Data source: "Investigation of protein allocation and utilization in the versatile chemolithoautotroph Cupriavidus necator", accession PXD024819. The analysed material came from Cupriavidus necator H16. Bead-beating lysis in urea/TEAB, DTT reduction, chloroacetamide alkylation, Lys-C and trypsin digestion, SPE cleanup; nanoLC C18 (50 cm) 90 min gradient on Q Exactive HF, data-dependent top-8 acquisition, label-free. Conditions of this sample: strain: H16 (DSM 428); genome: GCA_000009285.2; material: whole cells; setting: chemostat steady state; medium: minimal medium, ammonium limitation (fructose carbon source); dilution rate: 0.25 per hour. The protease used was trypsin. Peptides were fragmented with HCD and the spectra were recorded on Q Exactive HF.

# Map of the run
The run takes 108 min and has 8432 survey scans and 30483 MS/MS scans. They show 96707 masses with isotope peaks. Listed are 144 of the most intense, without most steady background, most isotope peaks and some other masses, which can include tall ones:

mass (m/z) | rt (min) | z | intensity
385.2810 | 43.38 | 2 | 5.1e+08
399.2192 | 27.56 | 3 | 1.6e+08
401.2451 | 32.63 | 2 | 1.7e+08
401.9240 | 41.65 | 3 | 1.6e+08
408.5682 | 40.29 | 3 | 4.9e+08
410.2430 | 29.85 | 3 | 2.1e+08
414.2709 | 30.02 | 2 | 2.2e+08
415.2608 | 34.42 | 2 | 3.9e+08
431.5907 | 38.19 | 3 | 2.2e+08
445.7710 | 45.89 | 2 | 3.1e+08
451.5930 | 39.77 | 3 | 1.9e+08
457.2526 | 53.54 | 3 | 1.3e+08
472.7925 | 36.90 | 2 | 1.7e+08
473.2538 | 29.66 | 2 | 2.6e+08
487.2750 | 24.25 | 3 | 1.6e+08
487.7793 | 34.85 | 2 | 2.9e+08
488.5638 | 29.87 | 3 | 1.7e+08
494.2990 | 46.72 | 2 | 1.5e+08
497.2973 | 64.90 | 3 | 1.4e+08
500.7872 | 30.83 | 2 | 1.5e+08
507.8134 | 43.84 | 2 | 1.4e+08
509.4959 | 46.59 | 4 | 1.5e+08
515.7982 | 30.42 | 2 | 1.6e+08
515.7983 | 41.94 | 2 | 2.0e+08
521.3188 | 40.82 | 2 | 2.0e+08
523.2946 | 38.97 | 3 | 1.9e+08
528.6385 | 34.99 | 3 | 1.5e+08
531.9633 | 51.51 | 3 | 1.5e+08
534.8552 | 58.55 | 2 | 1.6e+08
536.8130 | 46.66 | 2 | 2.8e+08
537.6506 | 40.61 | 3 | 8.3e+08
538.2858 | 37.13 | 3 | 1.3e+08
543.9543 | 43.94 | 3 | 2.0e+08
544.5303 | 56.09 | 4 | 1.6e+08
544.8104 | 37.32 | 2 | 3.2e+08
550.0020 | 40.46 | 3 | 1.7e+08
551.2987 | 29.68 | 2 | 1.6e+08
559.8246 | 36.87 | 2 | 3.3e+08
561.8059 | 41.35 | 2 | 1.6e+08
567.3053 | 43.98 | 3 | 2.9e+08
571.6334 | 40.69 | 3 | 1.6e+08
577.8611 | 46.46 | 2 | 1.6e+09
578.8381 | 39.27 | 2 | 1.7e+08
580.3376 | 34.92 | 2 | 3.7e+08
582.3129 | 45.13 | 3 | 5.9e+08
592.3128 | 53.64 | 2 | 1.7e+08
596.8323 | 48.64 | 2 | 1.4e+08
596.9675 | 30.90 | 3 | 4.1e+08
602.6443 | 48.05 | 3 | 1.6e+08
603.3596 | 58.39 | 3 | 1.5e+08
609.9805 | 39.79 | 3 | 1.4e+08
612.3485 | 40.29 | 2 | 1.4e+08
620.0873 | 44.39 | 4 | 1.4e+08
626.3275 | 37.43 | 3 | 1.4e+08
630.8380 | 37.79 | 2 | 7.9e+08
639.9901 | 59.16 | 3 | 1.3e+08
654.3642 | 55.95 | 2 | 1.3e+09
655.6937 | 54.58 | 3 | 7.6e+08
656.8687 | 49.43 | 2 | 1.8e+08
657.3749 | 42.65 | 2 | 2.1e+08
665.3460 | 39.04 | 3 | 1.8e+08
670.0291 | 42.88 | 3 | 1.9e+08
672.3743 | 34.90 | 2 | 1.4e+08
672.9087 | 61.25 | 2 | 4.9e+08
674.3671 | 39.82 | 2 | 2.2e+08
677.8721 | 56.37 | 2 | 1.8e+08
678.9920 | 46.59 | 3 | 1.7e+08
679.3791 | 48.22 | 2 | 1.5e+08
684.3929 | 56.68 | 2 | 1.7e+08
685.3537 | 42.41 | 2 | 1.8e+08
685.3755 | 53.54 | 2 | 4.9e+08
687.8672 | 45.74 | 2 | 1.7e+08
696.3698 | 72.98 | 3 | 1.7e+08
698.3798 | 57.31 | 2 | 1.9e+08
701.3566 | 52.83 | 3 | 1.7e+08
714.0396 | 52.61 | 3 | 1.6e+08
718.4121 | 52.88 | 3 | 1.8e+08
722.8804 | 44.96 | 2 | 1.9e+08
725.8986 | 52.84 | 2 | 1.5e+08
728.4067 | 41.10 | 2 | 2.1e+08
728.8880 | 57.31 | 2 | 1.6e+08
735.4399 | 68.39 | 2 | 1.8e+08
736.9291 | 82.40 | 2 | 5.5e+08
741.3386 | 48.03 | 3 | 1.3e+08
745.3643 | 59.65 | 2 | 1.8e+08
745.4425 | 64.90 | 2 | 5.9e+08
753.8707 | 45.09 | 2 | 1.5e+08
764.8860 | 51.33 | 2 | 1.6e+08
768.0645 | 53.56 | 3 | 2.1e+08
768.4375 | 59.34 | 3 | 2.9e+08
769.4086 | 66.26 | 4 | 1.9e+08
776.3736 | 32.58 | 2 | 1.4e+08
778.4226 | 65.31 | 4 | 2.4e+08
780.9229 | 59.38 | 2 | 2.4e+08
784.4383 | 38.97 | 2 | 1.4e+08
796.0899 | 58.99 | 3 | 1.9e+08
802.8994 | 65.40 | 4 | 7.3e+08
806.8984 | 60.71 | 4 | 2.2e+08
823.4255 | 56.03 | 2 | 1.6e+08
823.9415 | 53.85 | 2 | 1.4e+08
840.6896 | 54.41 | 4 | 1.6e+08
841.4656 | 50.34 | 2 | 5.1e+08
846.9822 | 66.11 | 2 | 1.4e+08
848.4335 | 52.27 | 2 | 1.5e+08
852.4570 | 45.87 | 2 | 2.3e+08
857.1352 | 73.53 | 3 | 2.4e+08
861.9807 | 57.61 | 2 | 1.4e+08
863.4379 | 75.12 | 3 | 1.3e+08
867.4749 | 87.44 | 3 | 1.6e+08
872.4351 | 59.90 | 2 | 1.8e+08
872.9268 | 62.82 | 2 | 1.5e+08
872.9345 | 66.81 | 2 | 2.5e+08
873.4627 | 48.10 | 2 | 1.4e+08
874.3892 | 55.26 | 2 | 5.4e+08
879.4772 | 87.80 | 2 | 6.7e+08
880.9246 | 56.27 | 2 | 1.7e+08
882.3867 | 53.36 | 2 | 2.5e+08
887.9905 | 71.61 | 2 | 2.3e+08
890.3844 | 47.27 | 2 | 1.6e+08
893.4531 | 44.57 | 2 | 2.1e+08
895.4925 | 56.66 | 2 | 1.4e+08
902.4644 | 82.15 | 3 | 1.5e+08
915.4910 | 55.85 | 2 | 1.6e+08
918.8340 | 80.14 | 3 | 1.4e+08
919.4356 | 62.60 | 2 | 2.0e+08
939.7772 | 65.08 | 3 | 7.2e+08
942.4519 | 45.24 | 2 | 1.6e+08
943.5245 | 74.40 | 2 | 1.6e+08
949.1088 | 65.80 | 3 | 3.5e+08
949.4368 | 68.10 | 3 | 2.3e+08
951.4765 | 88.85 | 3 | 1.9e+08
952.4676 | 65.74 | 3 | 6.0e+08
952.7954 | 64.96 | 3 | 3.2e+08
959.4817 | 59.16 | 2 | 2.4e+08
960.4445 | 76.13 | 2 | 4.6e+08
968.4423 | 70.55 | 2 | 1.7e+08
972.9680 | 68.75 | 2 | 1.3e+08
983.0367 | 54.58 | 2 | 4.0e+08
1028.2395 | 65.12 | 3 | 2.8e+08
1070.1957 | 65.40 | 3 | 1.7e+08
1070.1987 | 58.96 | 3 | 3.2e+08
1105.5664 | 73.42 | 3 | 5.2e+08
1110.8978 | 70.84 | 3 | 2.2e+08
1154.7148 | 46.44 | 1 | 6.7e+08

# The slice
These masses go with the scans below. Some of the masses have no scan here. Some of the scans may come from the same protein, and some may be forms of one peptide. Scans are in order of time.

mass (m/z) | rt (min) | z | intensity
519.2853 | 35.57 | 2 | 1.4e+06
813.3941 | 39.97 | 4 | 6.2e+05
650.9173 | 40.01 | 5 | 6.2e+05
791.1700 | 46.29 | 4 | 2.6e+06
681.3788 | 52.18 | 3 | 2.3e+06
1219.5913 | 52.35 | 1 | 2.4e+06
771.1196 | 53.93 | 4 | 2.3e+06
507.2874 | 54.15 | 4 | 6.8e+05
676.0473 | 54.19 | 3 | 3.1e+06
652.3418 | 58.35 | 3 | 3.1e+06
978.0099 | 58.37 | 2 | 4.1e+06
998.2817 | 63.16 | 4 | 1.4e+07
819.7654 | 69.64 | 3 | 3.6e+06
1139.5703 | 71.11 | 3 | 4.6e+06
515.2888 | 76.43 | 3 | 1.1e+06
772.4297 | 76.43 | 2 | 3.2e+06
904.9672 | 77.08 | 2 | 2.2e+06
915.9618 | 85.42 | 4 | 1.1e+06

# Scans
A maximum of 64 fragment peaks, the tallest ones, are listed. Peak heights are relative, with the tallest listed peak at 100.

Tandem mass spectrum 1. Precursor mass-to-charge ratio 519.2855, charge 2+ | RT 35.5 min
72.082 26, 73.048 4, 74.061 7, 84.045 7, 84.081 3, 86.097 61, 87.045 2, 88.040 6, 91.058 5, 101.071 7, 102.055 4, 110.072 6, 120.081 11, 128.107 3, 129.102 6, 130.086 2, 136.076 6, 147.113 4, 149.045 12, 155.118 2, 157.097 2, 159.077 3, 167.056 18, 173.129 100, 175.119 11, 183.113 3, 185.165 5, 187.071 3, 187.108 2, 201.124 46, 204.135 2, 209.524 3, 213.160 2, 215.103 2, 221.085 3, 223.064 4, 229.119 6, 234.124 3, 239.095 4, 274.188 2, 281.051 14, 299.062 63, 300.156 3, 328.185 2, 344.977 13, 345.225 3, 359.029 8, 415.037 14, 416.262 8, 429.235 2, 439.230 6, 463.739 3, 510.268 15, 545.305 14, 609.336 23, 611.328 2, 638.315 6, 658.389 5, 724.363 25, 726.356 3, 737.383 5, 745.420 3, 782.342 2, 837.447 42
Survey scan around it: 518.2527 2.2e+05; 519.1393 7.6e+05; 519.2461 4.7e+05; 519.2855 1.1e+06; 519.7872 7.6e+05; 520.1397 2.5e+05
Ranking:
#1 TVLDVAYTR 0.99
Source protein: ANTAR domain-containing protein (E6A55_01825, A0AAE5ZA73)
Marked peaks:
m/z 72.082: imm(V)
m/z 74.061: a1
m/z 86.097: imm(L/I)
m/z 88.040: imm(D)
m/z 136.076: imm(Y)
m/z 173.129: a2
m/z 175.119: y1
m/z 183.113: b2-H2O
m/z 185.165: int VL-CO
m/z 187.108: int DV-CO
m/z 201.124: b2
m/z 213.160: int VL
m/z 215.103: int DV
m/z 229.119: int LD
m/z 328.185: int VLD
m/z 429.235: b4
m/z 439.230: y3
m/z 510.268: y4
m/z 609.336: y5
m/z 724.363: y6
m/z 837.447: y7

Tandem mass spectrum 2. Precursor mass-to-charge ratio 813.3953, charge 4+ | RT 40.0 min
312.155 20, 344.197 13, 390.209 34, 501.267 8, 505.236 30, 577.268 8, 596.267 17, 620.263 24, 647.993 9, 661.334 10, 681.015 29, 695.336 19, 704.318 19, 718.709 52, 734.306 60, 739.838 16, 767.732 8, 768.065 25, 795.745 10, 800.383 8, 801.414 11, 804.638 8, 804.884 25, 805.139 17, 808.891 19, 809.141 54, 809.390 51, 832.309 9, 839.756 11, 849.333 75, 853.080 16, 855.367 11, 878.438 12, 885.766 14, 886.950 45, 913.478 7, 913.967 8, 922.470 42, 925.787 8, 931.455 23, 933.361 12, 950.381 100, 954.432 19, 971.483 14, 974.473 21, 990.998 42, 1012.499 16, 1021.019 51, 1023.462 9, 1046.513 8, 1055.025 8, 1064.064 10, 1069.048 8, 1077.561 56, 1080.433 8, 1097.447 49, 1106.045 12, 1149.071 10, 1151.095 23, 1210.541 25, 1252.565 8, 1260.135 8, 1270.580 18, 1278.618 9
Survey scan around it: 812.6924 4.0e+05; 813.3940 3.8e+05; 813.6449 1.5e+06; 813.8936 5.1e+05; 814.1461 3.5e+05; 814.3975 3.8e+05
Ranking:
#1 DTIEHVC[+57.0215]VSTQHAPRPIVLFTDNDDSQR 0.99
Source protein: ANTAR domain-containing protein (E6A55_01825, A0AAE5ZA73)
Marked peaks:
m/z 312.155: b3-H2O
m/z 390.209: y3
m/z 505.236: y4
m/z 596.267: b5
m/z 620.263: y5
m/z 647.993: b17+++
m/z 681.015: b18+++
m/z 695.336: b6
m/z 704.318: b12++
m/z 718.709: b19+++
m/z 734.306: y6
m/z 739.838: b13++
m/z 767.732: b20+++
m/z 801.414: b21+++
m/z 808.891: p-H2O++++
m/z 809.141: p-NH3++++
m/z 809.390: p-NH3++++ isotope
m/z 832.309: y7-NH3
m/z 839.756: b22+++
m/z 849.333: y7
m/z 855.367: b7
m/z 878.438: y15-NH3++
m/z 885.766: y23+++
m/z 886.950: y15++
m/z 922.470: y16++
m/z 931.455: y24+++
m/z 933.361: y8-NH3
m/z 950.381: y8
m/z 954.432: b8
m/z 971.483: b17++
m/z 974.473: y25+++
m/z 990.998: y17++
m/z 1012.499: b18-NH3++
m/z 1021.019: b18++
m/z 1023.462: b9-H2O
m/z 1046.513: y18-NH3++
m/z 1055.025: y18++
m/z 1069.048: b19-NH3++
m/z 1077.561: b19++
m/z 1097.447: y9
m/z 1149.071: y20++
m/z 1151.095: b20++
m/z 1210.541: y10
m/z 1252.565: b11-H2O
m/z 1270.580: b11
m/z 1278.618: y22++

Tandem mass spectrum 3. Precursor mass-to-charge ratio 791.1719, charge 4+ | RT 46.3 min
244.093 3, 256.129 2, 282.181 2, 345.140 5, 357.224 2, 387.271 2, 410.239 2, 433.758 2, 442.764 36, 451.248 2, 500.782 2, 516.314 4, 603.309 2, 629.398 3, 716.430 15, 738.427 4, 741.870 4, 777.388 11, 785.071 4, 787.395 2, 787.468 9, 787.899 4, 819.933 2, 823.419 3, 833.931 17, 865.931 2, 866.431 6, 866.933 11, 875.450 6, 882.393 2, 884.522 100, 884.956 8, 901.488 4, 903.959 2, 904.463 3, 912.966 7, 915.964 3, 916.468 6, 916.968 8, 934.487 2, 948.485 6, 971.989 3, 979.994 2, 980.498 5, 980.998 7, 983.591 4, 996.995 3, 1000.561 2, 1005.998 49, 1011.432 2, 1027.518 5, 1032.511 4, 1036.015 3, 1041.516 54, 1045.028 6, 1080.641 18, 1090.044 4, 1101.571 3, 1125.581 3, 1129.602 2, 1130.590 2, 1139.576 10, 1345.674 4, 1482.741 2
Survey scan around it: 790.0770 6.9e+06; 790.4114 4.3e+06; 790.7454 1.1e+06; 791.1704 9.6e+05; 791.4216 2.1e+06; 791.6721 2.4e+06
Ranking:
#1 LSRPGGAVYVETDHALTGADAPVPASLEIVR 0.99
Source protein: Methyltransferase (rsmD, Q0KEQ4)
Marked peaks:
m/z 244.093: int GAD
m/z 256.129: int PAS
m/z 345.140: int TGAD
m/z 357.224: b3
m/z 387.271: y3
m/z 433.758: y8-H2O++
m/z 442.764: y8++
m/z 451.248: b9++
m/z 500.782: b10++
m/z 516.314: y4
m/z 629.398: y5
m/z 716.430: y6
m/z 738.427: b8
m/z 741.870: b14++
m/z 777.388: b15++
m/z 787.468: y7
m/z 833.931: b16++
m/z 875.450: b17-H2O++
m/z 884.522: y8
m/z 901.488: b9
m/z 903.959: b18-H2O++
m/z 904.463: b18-H2O++ isotope
m/z 912.966: b18++
m/z 948.485: b19++
m/z 983.591: y9
m/z 996.995: b20-H2O++
m/z 1000.561: b10
m/z 1005.998: b20++
m/z 1032.511: b21-H2O++
m/z 1041.516: b21++
m/z 1080.641: y10
m/z 1090.044: b22++
m/z 1129.602: b11
m/z 1139.576: b23++
m/z 1345.674: b13
m/z 1482.741: b14

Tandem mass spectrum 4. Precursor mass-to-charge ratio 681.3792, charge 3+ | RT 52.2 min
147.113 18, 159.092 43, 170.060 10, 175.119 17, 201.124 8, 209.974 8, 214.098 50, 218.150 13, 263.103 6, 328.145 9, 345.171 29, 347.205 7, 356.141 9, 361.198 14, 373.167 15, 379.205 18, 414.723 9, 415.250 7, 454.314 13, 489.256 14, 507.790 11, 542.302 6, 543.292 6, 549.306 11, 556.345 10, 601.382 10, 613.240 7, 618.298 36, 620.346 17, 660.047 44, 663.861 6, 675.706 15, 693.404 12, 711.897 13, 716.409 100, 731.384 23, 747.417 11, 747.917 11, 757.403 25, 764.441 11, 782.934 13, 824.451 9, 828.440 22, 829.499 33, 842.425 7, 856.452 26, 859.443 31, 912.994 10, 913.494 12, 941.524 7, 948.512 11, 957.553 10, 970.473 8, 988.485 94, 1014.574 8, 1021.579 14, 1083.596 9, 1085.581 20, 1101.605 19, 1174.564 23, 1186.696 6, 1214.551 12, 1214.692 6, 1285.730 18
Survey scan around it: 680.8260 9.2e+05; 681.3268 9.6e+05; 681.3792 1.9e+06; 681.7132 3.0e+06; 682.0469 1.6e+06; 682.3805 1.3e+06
Ranking:
#1 RLALFDIQGSLAHAAM[+15.9949]LAK 0.99
Source protein: Argininosuccinate lyase (argH, Q0K7M0)
Marked peaks:
m/z 147.113: y1
m/z 201.124: y2-NH3
m/z 218.150: y2
m/z 263.103: int FD
m/z 347.205: y7-CH4SO++
m/z 379.205: y7++
m/z 414.723: y8++
m/z 415.250: b7++
m/z 454.314: b4
m/z 507.790: b9++
m/z 542.302: b10-H2O++
m/z 543.292: y11++
m/z 549.306: y5
m/z 556.345: y6-CH4SO
m/z 601.382: b5
m/z 620.346: y6
m/z 660.047: p-CH4SO+++
m/z 663.861: y13++
m/z 675.706: p-NH3+++
m/z 693.404: y7-CH4SO
m/z 711.897: b13++
m/z 716.409: b6
m/z 747.417: b14++
m/z 747.917: b14++ isotope
m/z 757.403: y7
m/z 764.441: y8-CH4SO
m/z 782.934: b15++
m/z 828.440: y8
m/z 829.499: b7
m/z 856.452: b16++
m/z 912.994: b17++
m/z 913.494: b17++ isotope
m/z 941.524: y9
m/z 948.512: b18++
m/z 957.553: b8
m/z 1014.574: b9
m/z 1021.579: y11-CH4SO
m/z 1083.596: b10-H2O
m/z 1085.581: y11
m/z 1101.605: b10
m/z 1186.696: a11
m/z 1214.692: b11
m/z 1285.730: b12

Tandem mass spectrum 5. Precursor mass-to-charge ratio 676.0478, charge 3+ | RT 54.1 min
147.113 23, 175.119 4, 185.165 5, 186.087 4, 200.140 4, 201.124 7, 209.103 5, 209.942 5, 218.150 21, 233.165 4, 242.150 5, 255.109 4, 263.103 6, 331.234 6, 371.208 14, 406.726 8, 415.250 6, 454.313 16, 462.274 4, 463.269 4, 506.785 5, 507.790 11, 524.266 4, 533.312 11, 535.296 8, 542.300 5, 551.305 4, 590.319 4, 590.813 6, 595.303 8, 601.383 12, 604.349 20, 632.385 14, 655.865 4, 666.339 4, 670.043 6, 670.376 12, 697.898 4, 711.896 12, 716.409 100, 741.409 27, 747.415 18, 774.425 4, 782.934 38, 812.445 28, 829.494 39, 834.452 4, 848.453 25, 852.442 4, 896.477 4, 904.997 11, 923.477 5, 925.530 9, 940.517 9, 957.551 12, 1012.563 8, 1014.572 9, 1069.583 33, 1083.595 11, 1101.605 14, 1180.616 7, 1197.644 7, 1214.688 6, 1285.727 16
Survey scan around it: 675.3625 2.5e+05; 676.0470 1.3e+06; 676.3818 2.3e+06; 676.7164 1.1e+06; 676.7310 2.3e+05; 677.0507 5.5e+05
Against scan 4, this peptide measures about 15.99 Da lighter. The peaks in common include scan 4's b10, b11, b12, b13++, b14++, b15++, y1 and y2. Shifted by that mass, divided by the ion's charge: that scan's b16++ to 848.453, b17++ to 904.997, b18++ to 940.517, y5 to 533.312, y6 to 604.349.
Ranking:
#1 RLALFDIQGSLAHAAMLAK 0.99
Source protein: Argininosuccinate lyase (argH, Q0K7M0)
Marked peaks:
m/z 147.113: y1
m/z 186.087: int QG
m/z 200.140: y2-H2O
m/z 201.124: y2-NH3
m/z 209.103: int AH
m/z 218.150: y2
m/z 242.150: int IQ
m/z 263.103: int FD
m/z 331.234: y3
m/z 371.208: y7++
m/z 406.726: y8++
m/z 415.250: b7++
m/z 454.313: b4
m/z 462.274: y4
m/z 463.269: y9++
m/z 506.785: y10++
m/z 507.790: b9++
m/z 533.312: y5
m/z 535.296: y11++
m/z 542.300: b10-H2O++
m/z 551.305: b10++
m/z 590.319: y12-H2O++
m/z 590.813: y12-NH3++
m/z 601.383: b5
m/z 604.349: y6
m/z 655.865: y13++
m/z 670.043: p-H2O+++
m/z 670.376: p-NH3+++
m/z 711.896: b13++
m/z 716.409: b6
m/z 741.409: y7
m/z 747.415: b14++
m/z 774.425: b15-NH3++
m/z 782.934: b15++
m/z 812.445: y8
m/z 829.494: b7
m/z 834.452: y16-H2O++
m/z 848.453: b16++
m/z 896.477: b17-NH3++
m/z 904.997: b17++
m/z 925.530: y9
m/z 940.517: b18++
m/z 957.551: b8
m/z 1012.563: y10
m/z 1014.572: b9
m/z 1069.583: y11
m/z 1083.595: b10-H2O
m/z 1101.605: b10
m/z 1180.616: y12-NH3
m/z 1197.644: y12
m/z 1214.688: b11
m/z 1285.727: b12

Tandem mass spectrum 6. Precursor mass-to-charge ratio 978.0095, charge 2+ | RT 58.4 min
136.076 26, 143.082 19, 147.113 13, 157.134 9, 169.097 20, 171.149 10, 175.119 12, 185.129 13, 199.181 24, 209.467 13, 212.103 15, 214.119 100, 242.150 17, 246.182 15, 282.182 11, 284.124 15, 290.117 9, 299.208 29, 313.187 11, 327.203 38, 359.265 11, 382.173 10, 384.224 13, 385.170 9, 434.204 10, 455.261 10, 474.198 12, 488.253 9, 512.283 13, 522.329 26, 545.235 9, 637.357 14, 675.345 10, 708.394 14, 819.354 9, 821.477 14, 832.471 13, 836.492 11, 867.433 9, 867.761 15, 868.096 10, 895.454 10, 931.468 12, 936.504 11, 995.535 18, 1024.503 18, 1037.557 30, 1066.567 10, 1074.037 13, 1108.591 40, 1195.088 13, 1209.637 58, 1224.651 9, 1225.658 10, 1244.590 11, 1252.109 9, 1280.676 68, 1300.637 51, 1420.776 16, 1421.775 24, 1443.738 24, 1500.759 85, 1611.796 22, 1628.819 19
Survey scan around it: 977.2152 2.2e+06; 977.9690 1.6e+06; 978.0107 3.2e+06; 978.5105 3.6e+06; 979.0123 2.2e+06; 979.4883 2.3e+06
Ranking:
#1 AAALQGYATATDLADYLVK 0.99
Source protein: Argininosuccinate lyase (argH, Q0K7M0)
Marked peaks:
m/z 136.076: imm(Y)
m/z 143.082: b2
m/z 147.113: y1
m/z 157.134: int AL-CO
m/z 185.129: int AL
m/z 214.119: b3
m/z 242.150: int LQ
m/z 246.182: y2
m/z 299.208: a4
m/z 313.187: int ALQ
m/z 327.203: b4
m/z 359.265: y3
m/z 384.224: int AALQ
m/z 455.261: b5
m/z 512.283: b6
m/z 522.329: y4
m/z 637.357: y5
m/z 675.345: b7
m/z 708.394: y6
m/z 821.477: y7
m/z 936.504: y8
m/z 1037.557: y9
m/z 1108.591: y10
m/z 1209.637: y11
m/z 1280.676: y12
m/z 1443.738: y13
m/z 1500.759: y14
m/z 1611.796: y15-NH3
m/z 1628.819: y15

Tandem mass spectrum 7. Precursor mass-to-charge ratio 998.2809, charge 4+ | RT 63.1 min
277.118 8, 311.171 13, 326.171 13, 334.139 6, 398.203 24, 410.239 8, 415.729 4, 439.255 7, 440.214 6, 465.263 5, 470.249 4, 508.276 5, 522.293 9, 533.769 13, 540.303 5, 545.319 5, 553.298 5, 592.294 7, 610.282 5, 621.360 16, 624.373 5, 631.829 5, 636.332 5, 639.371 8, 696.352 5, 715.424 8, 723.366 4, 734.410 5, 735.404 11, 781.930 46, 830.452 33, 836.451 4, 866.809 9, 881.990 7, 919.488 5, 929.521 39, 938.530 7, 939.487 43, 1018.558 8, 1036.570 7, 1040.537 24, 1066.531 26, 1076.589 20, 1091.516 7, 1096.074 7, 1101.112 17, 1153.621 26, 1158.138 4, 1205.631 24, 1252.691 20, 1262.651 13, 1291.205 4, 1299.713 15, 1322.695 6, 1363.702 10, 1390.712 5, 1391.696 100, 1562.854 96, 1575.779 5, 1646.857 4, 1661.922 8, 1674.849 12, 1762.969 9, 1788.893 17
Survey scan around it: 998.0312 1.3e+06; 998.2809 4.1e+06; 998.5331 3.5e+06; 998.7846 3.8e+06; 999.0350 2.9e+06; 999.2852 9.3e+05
Ranking:
#1 RIFGAGLDVFEGEPSVNPDLLTVPNVVLTPHIASASEK selected as M+1 0.99
Source protein: D-glycerate dehydrogenase (H16_A2586, Q0K8K2)
Marked peaks:
m/z 277.118: int FE
m/z 311.171: int VNP
m/z 326.171: int PDL
m/z 334.139: int FEG
m/z 398.203: int PSVN
m/z 410.239: int VPNV
m/z 415.729: b8++
m/z 439.255: int PDLL
m/z 440.214: int NPDL
m/z 465.263: b9++
m/z 470.249: y9++
m/z 540.303: int PDLLT
m/z 545.319: b5
m/z 592.294: y6
m/z 610.282: int PSVNPD
m/z 624.373: int PNVVLT
m/z 631.829: b12++
m/z 639.371: int PDLLTV
m/z 696.352: b13++
m/z 715.424: b7
m/z 734.410: y21+++
m/z 781.930: y15++
m/z 830.452: b8
m/z 866.809: y25+++
m/z 881.990: y17++
m/z 929.521: b9
m/z 938.530: y18++
m/z 939.487: y9
m/z 1040.537: y10
m/z 1076.589: b10
m/z 1101.112: y21++
m/z 1153.621: y11
m/z 1158.138: y22++
m/z 1205.631: b11
m/z 1252.691: y12
m/z 1262.651: b12
m/z 1291.205: y25-NH3++
m/z 1299.713: y25++
m/z 1363.702: a13
m/z 1391.696: b13
m/z 1562.854: y15
m/z 1575.779: b15
m/z 1646.857: a16
m/z 1661.922: y16
m/z 1674.849: b16
m/z 1762.969: y17
m/z 1788.893: b17

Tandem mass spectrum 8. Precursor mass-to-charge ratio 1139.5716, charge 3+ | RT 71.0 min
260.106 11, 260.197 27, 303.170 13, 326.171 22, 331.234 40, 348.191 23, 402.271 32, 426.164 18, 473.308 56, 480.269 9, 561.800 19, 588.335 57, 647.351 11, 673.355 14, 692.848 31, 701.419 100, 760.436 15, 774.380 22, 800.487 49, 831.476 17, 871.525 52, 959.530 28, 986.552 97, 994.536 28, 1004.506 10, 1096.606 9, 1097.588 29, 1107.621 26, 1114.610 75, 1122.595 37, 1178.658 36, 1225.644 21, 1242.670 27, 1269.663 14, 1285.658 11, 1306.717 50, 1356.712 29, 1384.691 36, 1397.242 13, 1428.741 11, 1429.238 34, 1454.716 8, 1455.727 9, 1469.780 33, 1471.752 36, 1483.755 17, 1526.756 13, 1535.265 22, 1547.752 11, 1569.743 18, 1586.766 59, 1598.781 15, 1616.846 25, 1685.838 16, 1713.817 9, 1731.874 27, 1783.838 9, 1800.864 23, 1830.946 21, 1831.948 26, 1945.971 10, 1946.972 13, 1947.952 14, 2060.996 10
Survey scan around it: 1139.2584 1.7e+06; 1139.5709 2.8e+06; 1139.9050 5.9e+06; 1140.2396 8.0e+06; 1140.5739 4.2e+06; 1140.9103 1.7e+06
Ranking:
#1 AIYPEVIAHLAQYFDVDDNQQDAVLDAAALK 0.99
Source protein: D-glycerate dehydrogenase (H16_A2586, Q0K8K2)
Marked peaks:
m/z 260.197: y2
m/z 326.171: int PEV
m/z 331.234: y3
m/z 348.191: b3
m/z 402.271: y4
m/z 426.164: int YFD
m/z 473.308: y5
m/z 588.335: y6
m/z 647.351: int PEVIAH
m/z 673.355: b6
m/z 701.419: y7
m/z 800.487: y8
m/z 871.525: y9
m/z 986.552: y10
m/z 994.536: b9
m/z 1096.606: y11-H2O
m/z 1097.588: y11-NH3
m/z 1107.621: b10
m/z 1114.610: y11
m/z 1178.658: b11
m/z 1225.644: y12-NH3
m/z 1242.670: y12
m/z 1306.717: b12
m/z 1356.712: y13
m/z 1454.716: y14-NH3
m/z 1455.727: y14-NH3 isotope
m/z 1469.780: b13
m/z 1471.752: y14
m/z 1526.756: y28-NH3++
m/z 1535.265: y28++
m/z 1569.743: y15-NH3
m/z 1586.766: y15
m/z 1616.846: b14
m/z 1685.838: y16
m/z 1731.874: b15
m/z 1783.838: y17-NH3
m/z 1800.864: y17
m/z 1830.946: b16
m/z 1831.948: b16 isotope
m/z 1945.971: b17
m/z 1946.972: b17 isotope
m/z 2060.996: b18

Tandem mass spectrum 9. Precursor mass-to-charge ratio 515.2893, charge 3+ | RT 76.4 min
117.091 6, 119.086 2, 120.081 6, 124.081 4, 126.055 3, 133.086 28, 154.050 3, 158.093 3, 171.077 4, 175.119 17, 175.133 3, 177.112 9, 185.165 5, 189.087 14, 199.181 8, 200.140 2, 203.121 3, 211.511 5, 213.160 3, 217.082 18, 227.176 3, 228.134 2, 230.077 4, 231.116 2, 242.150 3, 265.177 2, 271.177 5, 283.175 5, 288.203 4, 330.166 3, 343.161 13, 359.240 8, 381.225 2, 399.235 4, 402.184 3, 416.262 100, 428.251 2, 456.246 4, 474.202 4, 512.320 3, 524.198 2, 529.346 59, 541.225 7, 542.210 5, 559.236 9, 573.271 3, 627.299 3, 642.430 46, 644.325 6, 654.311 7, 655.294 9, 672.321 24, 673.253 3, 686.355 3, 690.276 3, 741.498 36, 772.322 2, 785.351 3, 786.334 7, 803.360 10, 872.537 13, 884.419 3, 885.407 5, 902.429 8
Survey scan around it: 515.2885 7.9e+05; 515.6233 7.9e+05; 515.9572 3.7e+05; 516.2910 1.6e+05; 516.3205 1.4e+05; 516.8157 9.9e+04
Ranking:
#1 SEIDNIMVLLGALR 0.99
Source protein: Argininosuccinate lyase (argH, Q0K7M0)
Marked peaks:
m/z 158.093: y1-NH3
m/z 175.119: y1
m/z 185.165: int VL-CO
m/z 189.087: a2
m/z 199.181: int LL-CO
m/z 200.140: int NI-CO
m/z 203.121: int MV-CO
m/z 213.160: int VL
m/z 217.082: b2
m/z 227.176: int LL
m/z 228.134: int NI
m/z 230.077: int DN
m/z 231.116: int MV
m/z 242.150: int LGA
m/z 265.177: y5++
m/z 271.177: y2-NH3
m/z 288.203: y2
m/z 330.166: b3
m/z 343.161: int IDN
m/z 359.240: y3
m/z 399.235: y4-NH3
m/z 416.262: y4
m/z 456.246: int IDNI
m/z 474.202: int DNIM
m/z 512.320: y5-NH3
m/z 529.346: y5
m/z 541.225: b5-H2O
m/z 542.210: b5-NH3
m/z 559.236: b5
m/z 642.430: y6
m/z 644.325: a6
m/z 654.311: b6-H2O
m/z 655.294: b6-NH3
m/z 672.321: b6
m/z 741.498: y7
m/z 785.351: b7-H2O
m/z 786.334: b7-NH3
m/z 803.360: b7
m/z 872.537: y8
m/z 884.419: b8-H2O
m/z 885.407: b8-NH3
m/z 902.429: b8

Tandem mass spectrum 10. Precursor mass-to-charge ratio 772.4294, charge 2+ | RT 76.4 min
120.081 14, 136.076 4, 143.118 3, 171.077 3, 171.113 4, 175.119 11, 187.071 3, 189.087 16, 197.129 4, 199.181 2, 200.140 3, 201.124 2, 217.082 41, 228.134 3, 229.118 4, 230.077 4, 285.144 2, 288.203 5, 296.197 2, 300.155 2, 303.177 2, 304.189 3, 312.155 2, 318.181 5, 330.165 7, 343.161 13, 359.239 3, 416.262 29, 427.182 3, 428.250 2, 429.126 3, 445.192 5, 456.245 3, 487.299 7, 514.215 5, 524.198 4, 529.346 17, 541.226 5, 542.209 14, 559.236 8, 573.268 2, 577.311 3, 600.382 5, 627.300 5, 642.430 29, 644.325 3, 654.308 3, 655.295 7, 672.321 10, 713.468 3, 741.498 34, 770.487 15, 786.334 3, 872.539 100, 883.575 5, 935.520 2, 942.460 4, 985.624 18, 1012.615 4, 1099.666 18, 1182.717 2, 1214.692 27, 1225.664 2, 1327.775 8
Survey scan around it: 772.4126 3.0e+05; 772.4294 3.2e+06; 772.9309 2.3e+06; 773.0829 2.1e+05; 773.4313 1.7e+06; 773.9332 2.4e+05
The same neutral mass as scan 9, at another charge and at about the same time. The peaks in common include that scan's y1, y2, y3, y4, y5, y6, y7 and y8.
Ranking:
#1 SEIDNIMVLLGALR 0.99
Source protein: Argininosuccinate lyase (argH, Q0K7M0)
Marked peaks:
m/z 143.118: int LG-CO
m/z 171.113: int LG
m/z 175.119: y1
m/z 189.087: a2
m/z 200.140: int NI-CO
m/z 201.124: int ID-CO
m/z 217.082: b2
m/z 228.134: int NI
m/z 229.118: int ID
m/z 230.077: int DN
m/z 288.203: y2
m/z 312.155: b3-H2O
m/z 330.165: b3
m/z 343.161: int IDN
m/z 359.239: y3
m/z 416.262: y4
m/z 427.182: b4-H2O
m/z 445.192: b4
m/z 456.245: int IDNI
m/z 529.346: y5
m/z 541.226: b5-H2O
m/z 542.209: b5-NH3
m/z 559.236: b5
m/z 642.430: y6
m/z 644.325: a6
m/z 654.308: b6-H2O
m/z 655.295: b6-NH3
m/z 672.321: b6
m/z 741.498: y7
m/z 786.334: b7-NH3
m/z 872.539: y8
m/z 985.624: y9
m/z 1099.666: y10
m/z 1214.692: y11
m/z 1327.775: y12

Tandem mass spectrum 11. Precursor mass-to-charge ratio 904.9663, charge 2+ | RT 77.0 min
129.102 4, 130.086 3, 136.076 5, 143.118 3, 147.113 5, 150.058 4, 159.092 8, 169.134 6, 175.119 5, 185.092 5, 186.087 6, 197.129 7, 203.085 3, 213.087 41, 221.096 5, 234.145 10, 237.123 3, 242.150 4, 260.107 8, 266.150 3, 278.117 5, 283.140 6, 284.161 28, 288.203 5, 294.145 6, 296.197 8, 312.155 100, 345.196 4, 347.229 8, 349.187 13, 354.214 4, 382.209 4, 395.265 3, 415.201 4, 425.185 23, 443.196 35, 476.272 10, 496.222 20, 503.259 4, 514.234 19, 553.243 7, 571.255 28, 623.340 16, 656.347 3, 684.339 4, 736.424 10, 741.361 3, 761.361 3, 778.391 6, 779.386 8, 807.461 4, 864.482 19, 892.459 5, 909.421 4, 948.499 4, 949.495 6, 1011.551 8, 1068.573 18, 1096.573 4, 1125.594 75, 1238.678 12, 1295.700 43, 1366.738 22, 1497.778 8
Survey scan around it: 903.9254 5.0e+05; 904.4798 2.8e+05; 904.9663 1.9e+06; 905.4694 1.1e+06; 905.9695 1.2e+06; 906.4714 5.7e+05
Ranking: not identified

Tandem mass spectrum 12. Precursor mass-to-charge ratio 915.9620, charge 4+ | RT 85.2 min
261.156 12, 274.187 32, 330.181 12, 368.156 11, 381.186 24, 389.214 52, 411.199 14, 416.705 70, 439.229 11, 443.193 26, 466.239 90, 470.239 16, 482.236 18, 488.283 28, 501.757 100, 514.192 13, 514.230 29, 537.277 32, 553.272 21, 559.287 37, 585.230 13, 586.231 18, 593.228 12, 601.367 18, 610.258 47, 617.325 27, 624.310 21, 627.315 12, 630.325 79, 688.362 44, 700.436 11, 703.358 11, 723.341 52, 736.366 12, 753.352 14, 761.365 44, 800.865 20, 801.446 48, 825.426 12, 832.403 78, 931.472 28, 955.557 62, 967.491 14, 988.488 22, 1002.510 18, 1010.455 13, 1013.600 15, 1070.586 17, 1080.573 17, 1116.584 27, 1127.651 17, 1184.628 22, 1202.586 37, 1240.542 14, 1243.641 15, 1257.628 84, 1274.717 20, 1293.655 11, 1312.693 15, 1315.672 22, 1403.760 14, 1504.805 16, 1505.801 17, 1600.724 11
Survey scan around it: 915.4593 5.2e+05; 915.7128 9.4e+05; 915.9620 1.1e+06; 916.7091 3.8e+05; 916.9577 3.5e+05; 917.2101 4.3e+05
Ranking: no confident match

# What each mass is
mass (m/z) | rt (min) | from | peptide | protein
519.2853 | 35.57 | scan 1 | TVLDVAYTR | ANTAR domain-containing protein (A0AAE5ZA73)
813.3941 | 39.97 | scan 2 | DTIEHVC[+57.0215]VSTQHAPRPIVLFTDNDDSQR | ANTAR domain-containing protein (A0AAE5ZA73)
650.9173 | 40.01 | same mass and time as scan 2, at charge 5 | DTIEHVC[+57.0215]VSTQHAPRPIVLFTDNDDSQR | ANTAR domain-containing protein (A0AAE5ZA73)
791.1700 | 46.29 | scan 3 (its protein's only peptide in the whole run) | LSRPGGAVYVETDHALTGADAPVPASLEIVR | rsmD (rests on one peptide)
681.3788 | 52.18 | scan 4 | RLALFDIQGSLAHAAM[+15.9949]LAK | argH
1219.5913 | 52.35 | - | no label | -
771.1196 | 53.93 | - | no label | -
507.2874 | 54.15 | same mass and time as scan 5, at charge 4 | RLALFDIQGSLAHAAMLAK | argH
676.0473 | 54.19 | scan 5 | RLALFDIQGSLAHAAMLAK | argH
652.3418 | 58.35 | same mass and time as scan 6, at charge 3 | AAALQGYATATDLADYLVK | argH
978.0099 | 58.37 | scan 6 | AAALQGYATATDLADYLVK | argH
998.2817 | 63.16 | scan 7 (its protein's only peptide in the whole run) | RIFGAGLDVFEGEPSVNPDLLTVPNVVLTPHIASASEK selected as M+1 | D-glycerate dehydrogenase (Q0K8K2) (rests on one peptide)
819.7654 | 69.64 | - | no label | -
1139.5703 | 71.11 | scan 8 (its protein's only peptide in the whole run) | AIYPEVIAHLAQYFDVDDNQQDAVLDAAALK | D-glycerate dehydrogenase (Q0K8K2) (rests on one peptide)
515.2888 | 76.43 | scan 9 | SEIDNIMVLLGALR | argH
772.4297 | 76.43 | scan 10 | SEIDNIMVLLGALR | argH
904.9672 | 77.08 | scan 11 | no label | -
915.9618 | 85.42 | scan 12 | no label | -

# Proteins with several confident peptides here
- Scans 1 and 2: 2 peptides of ANTAR domain-containing protein (E6A55_01825, A0AAE5ZA73). These scans cover residues 87-114 and 138-146 of its 215 residues.
- Scans 4, 5, 6, 9 and 10: 3 peptides of Argininosuccinate lyase (argH, Q0K7M0). These scans cover residues 37-55, 131-144 and 366-384 of its 472 residues.
- Scans 7 and 8: 2 peptides of D-glycerate dehydrogenase (H16_A2586, Q0K8K2). These scans cover residues 10-40 and 255-292 of its 331 residues.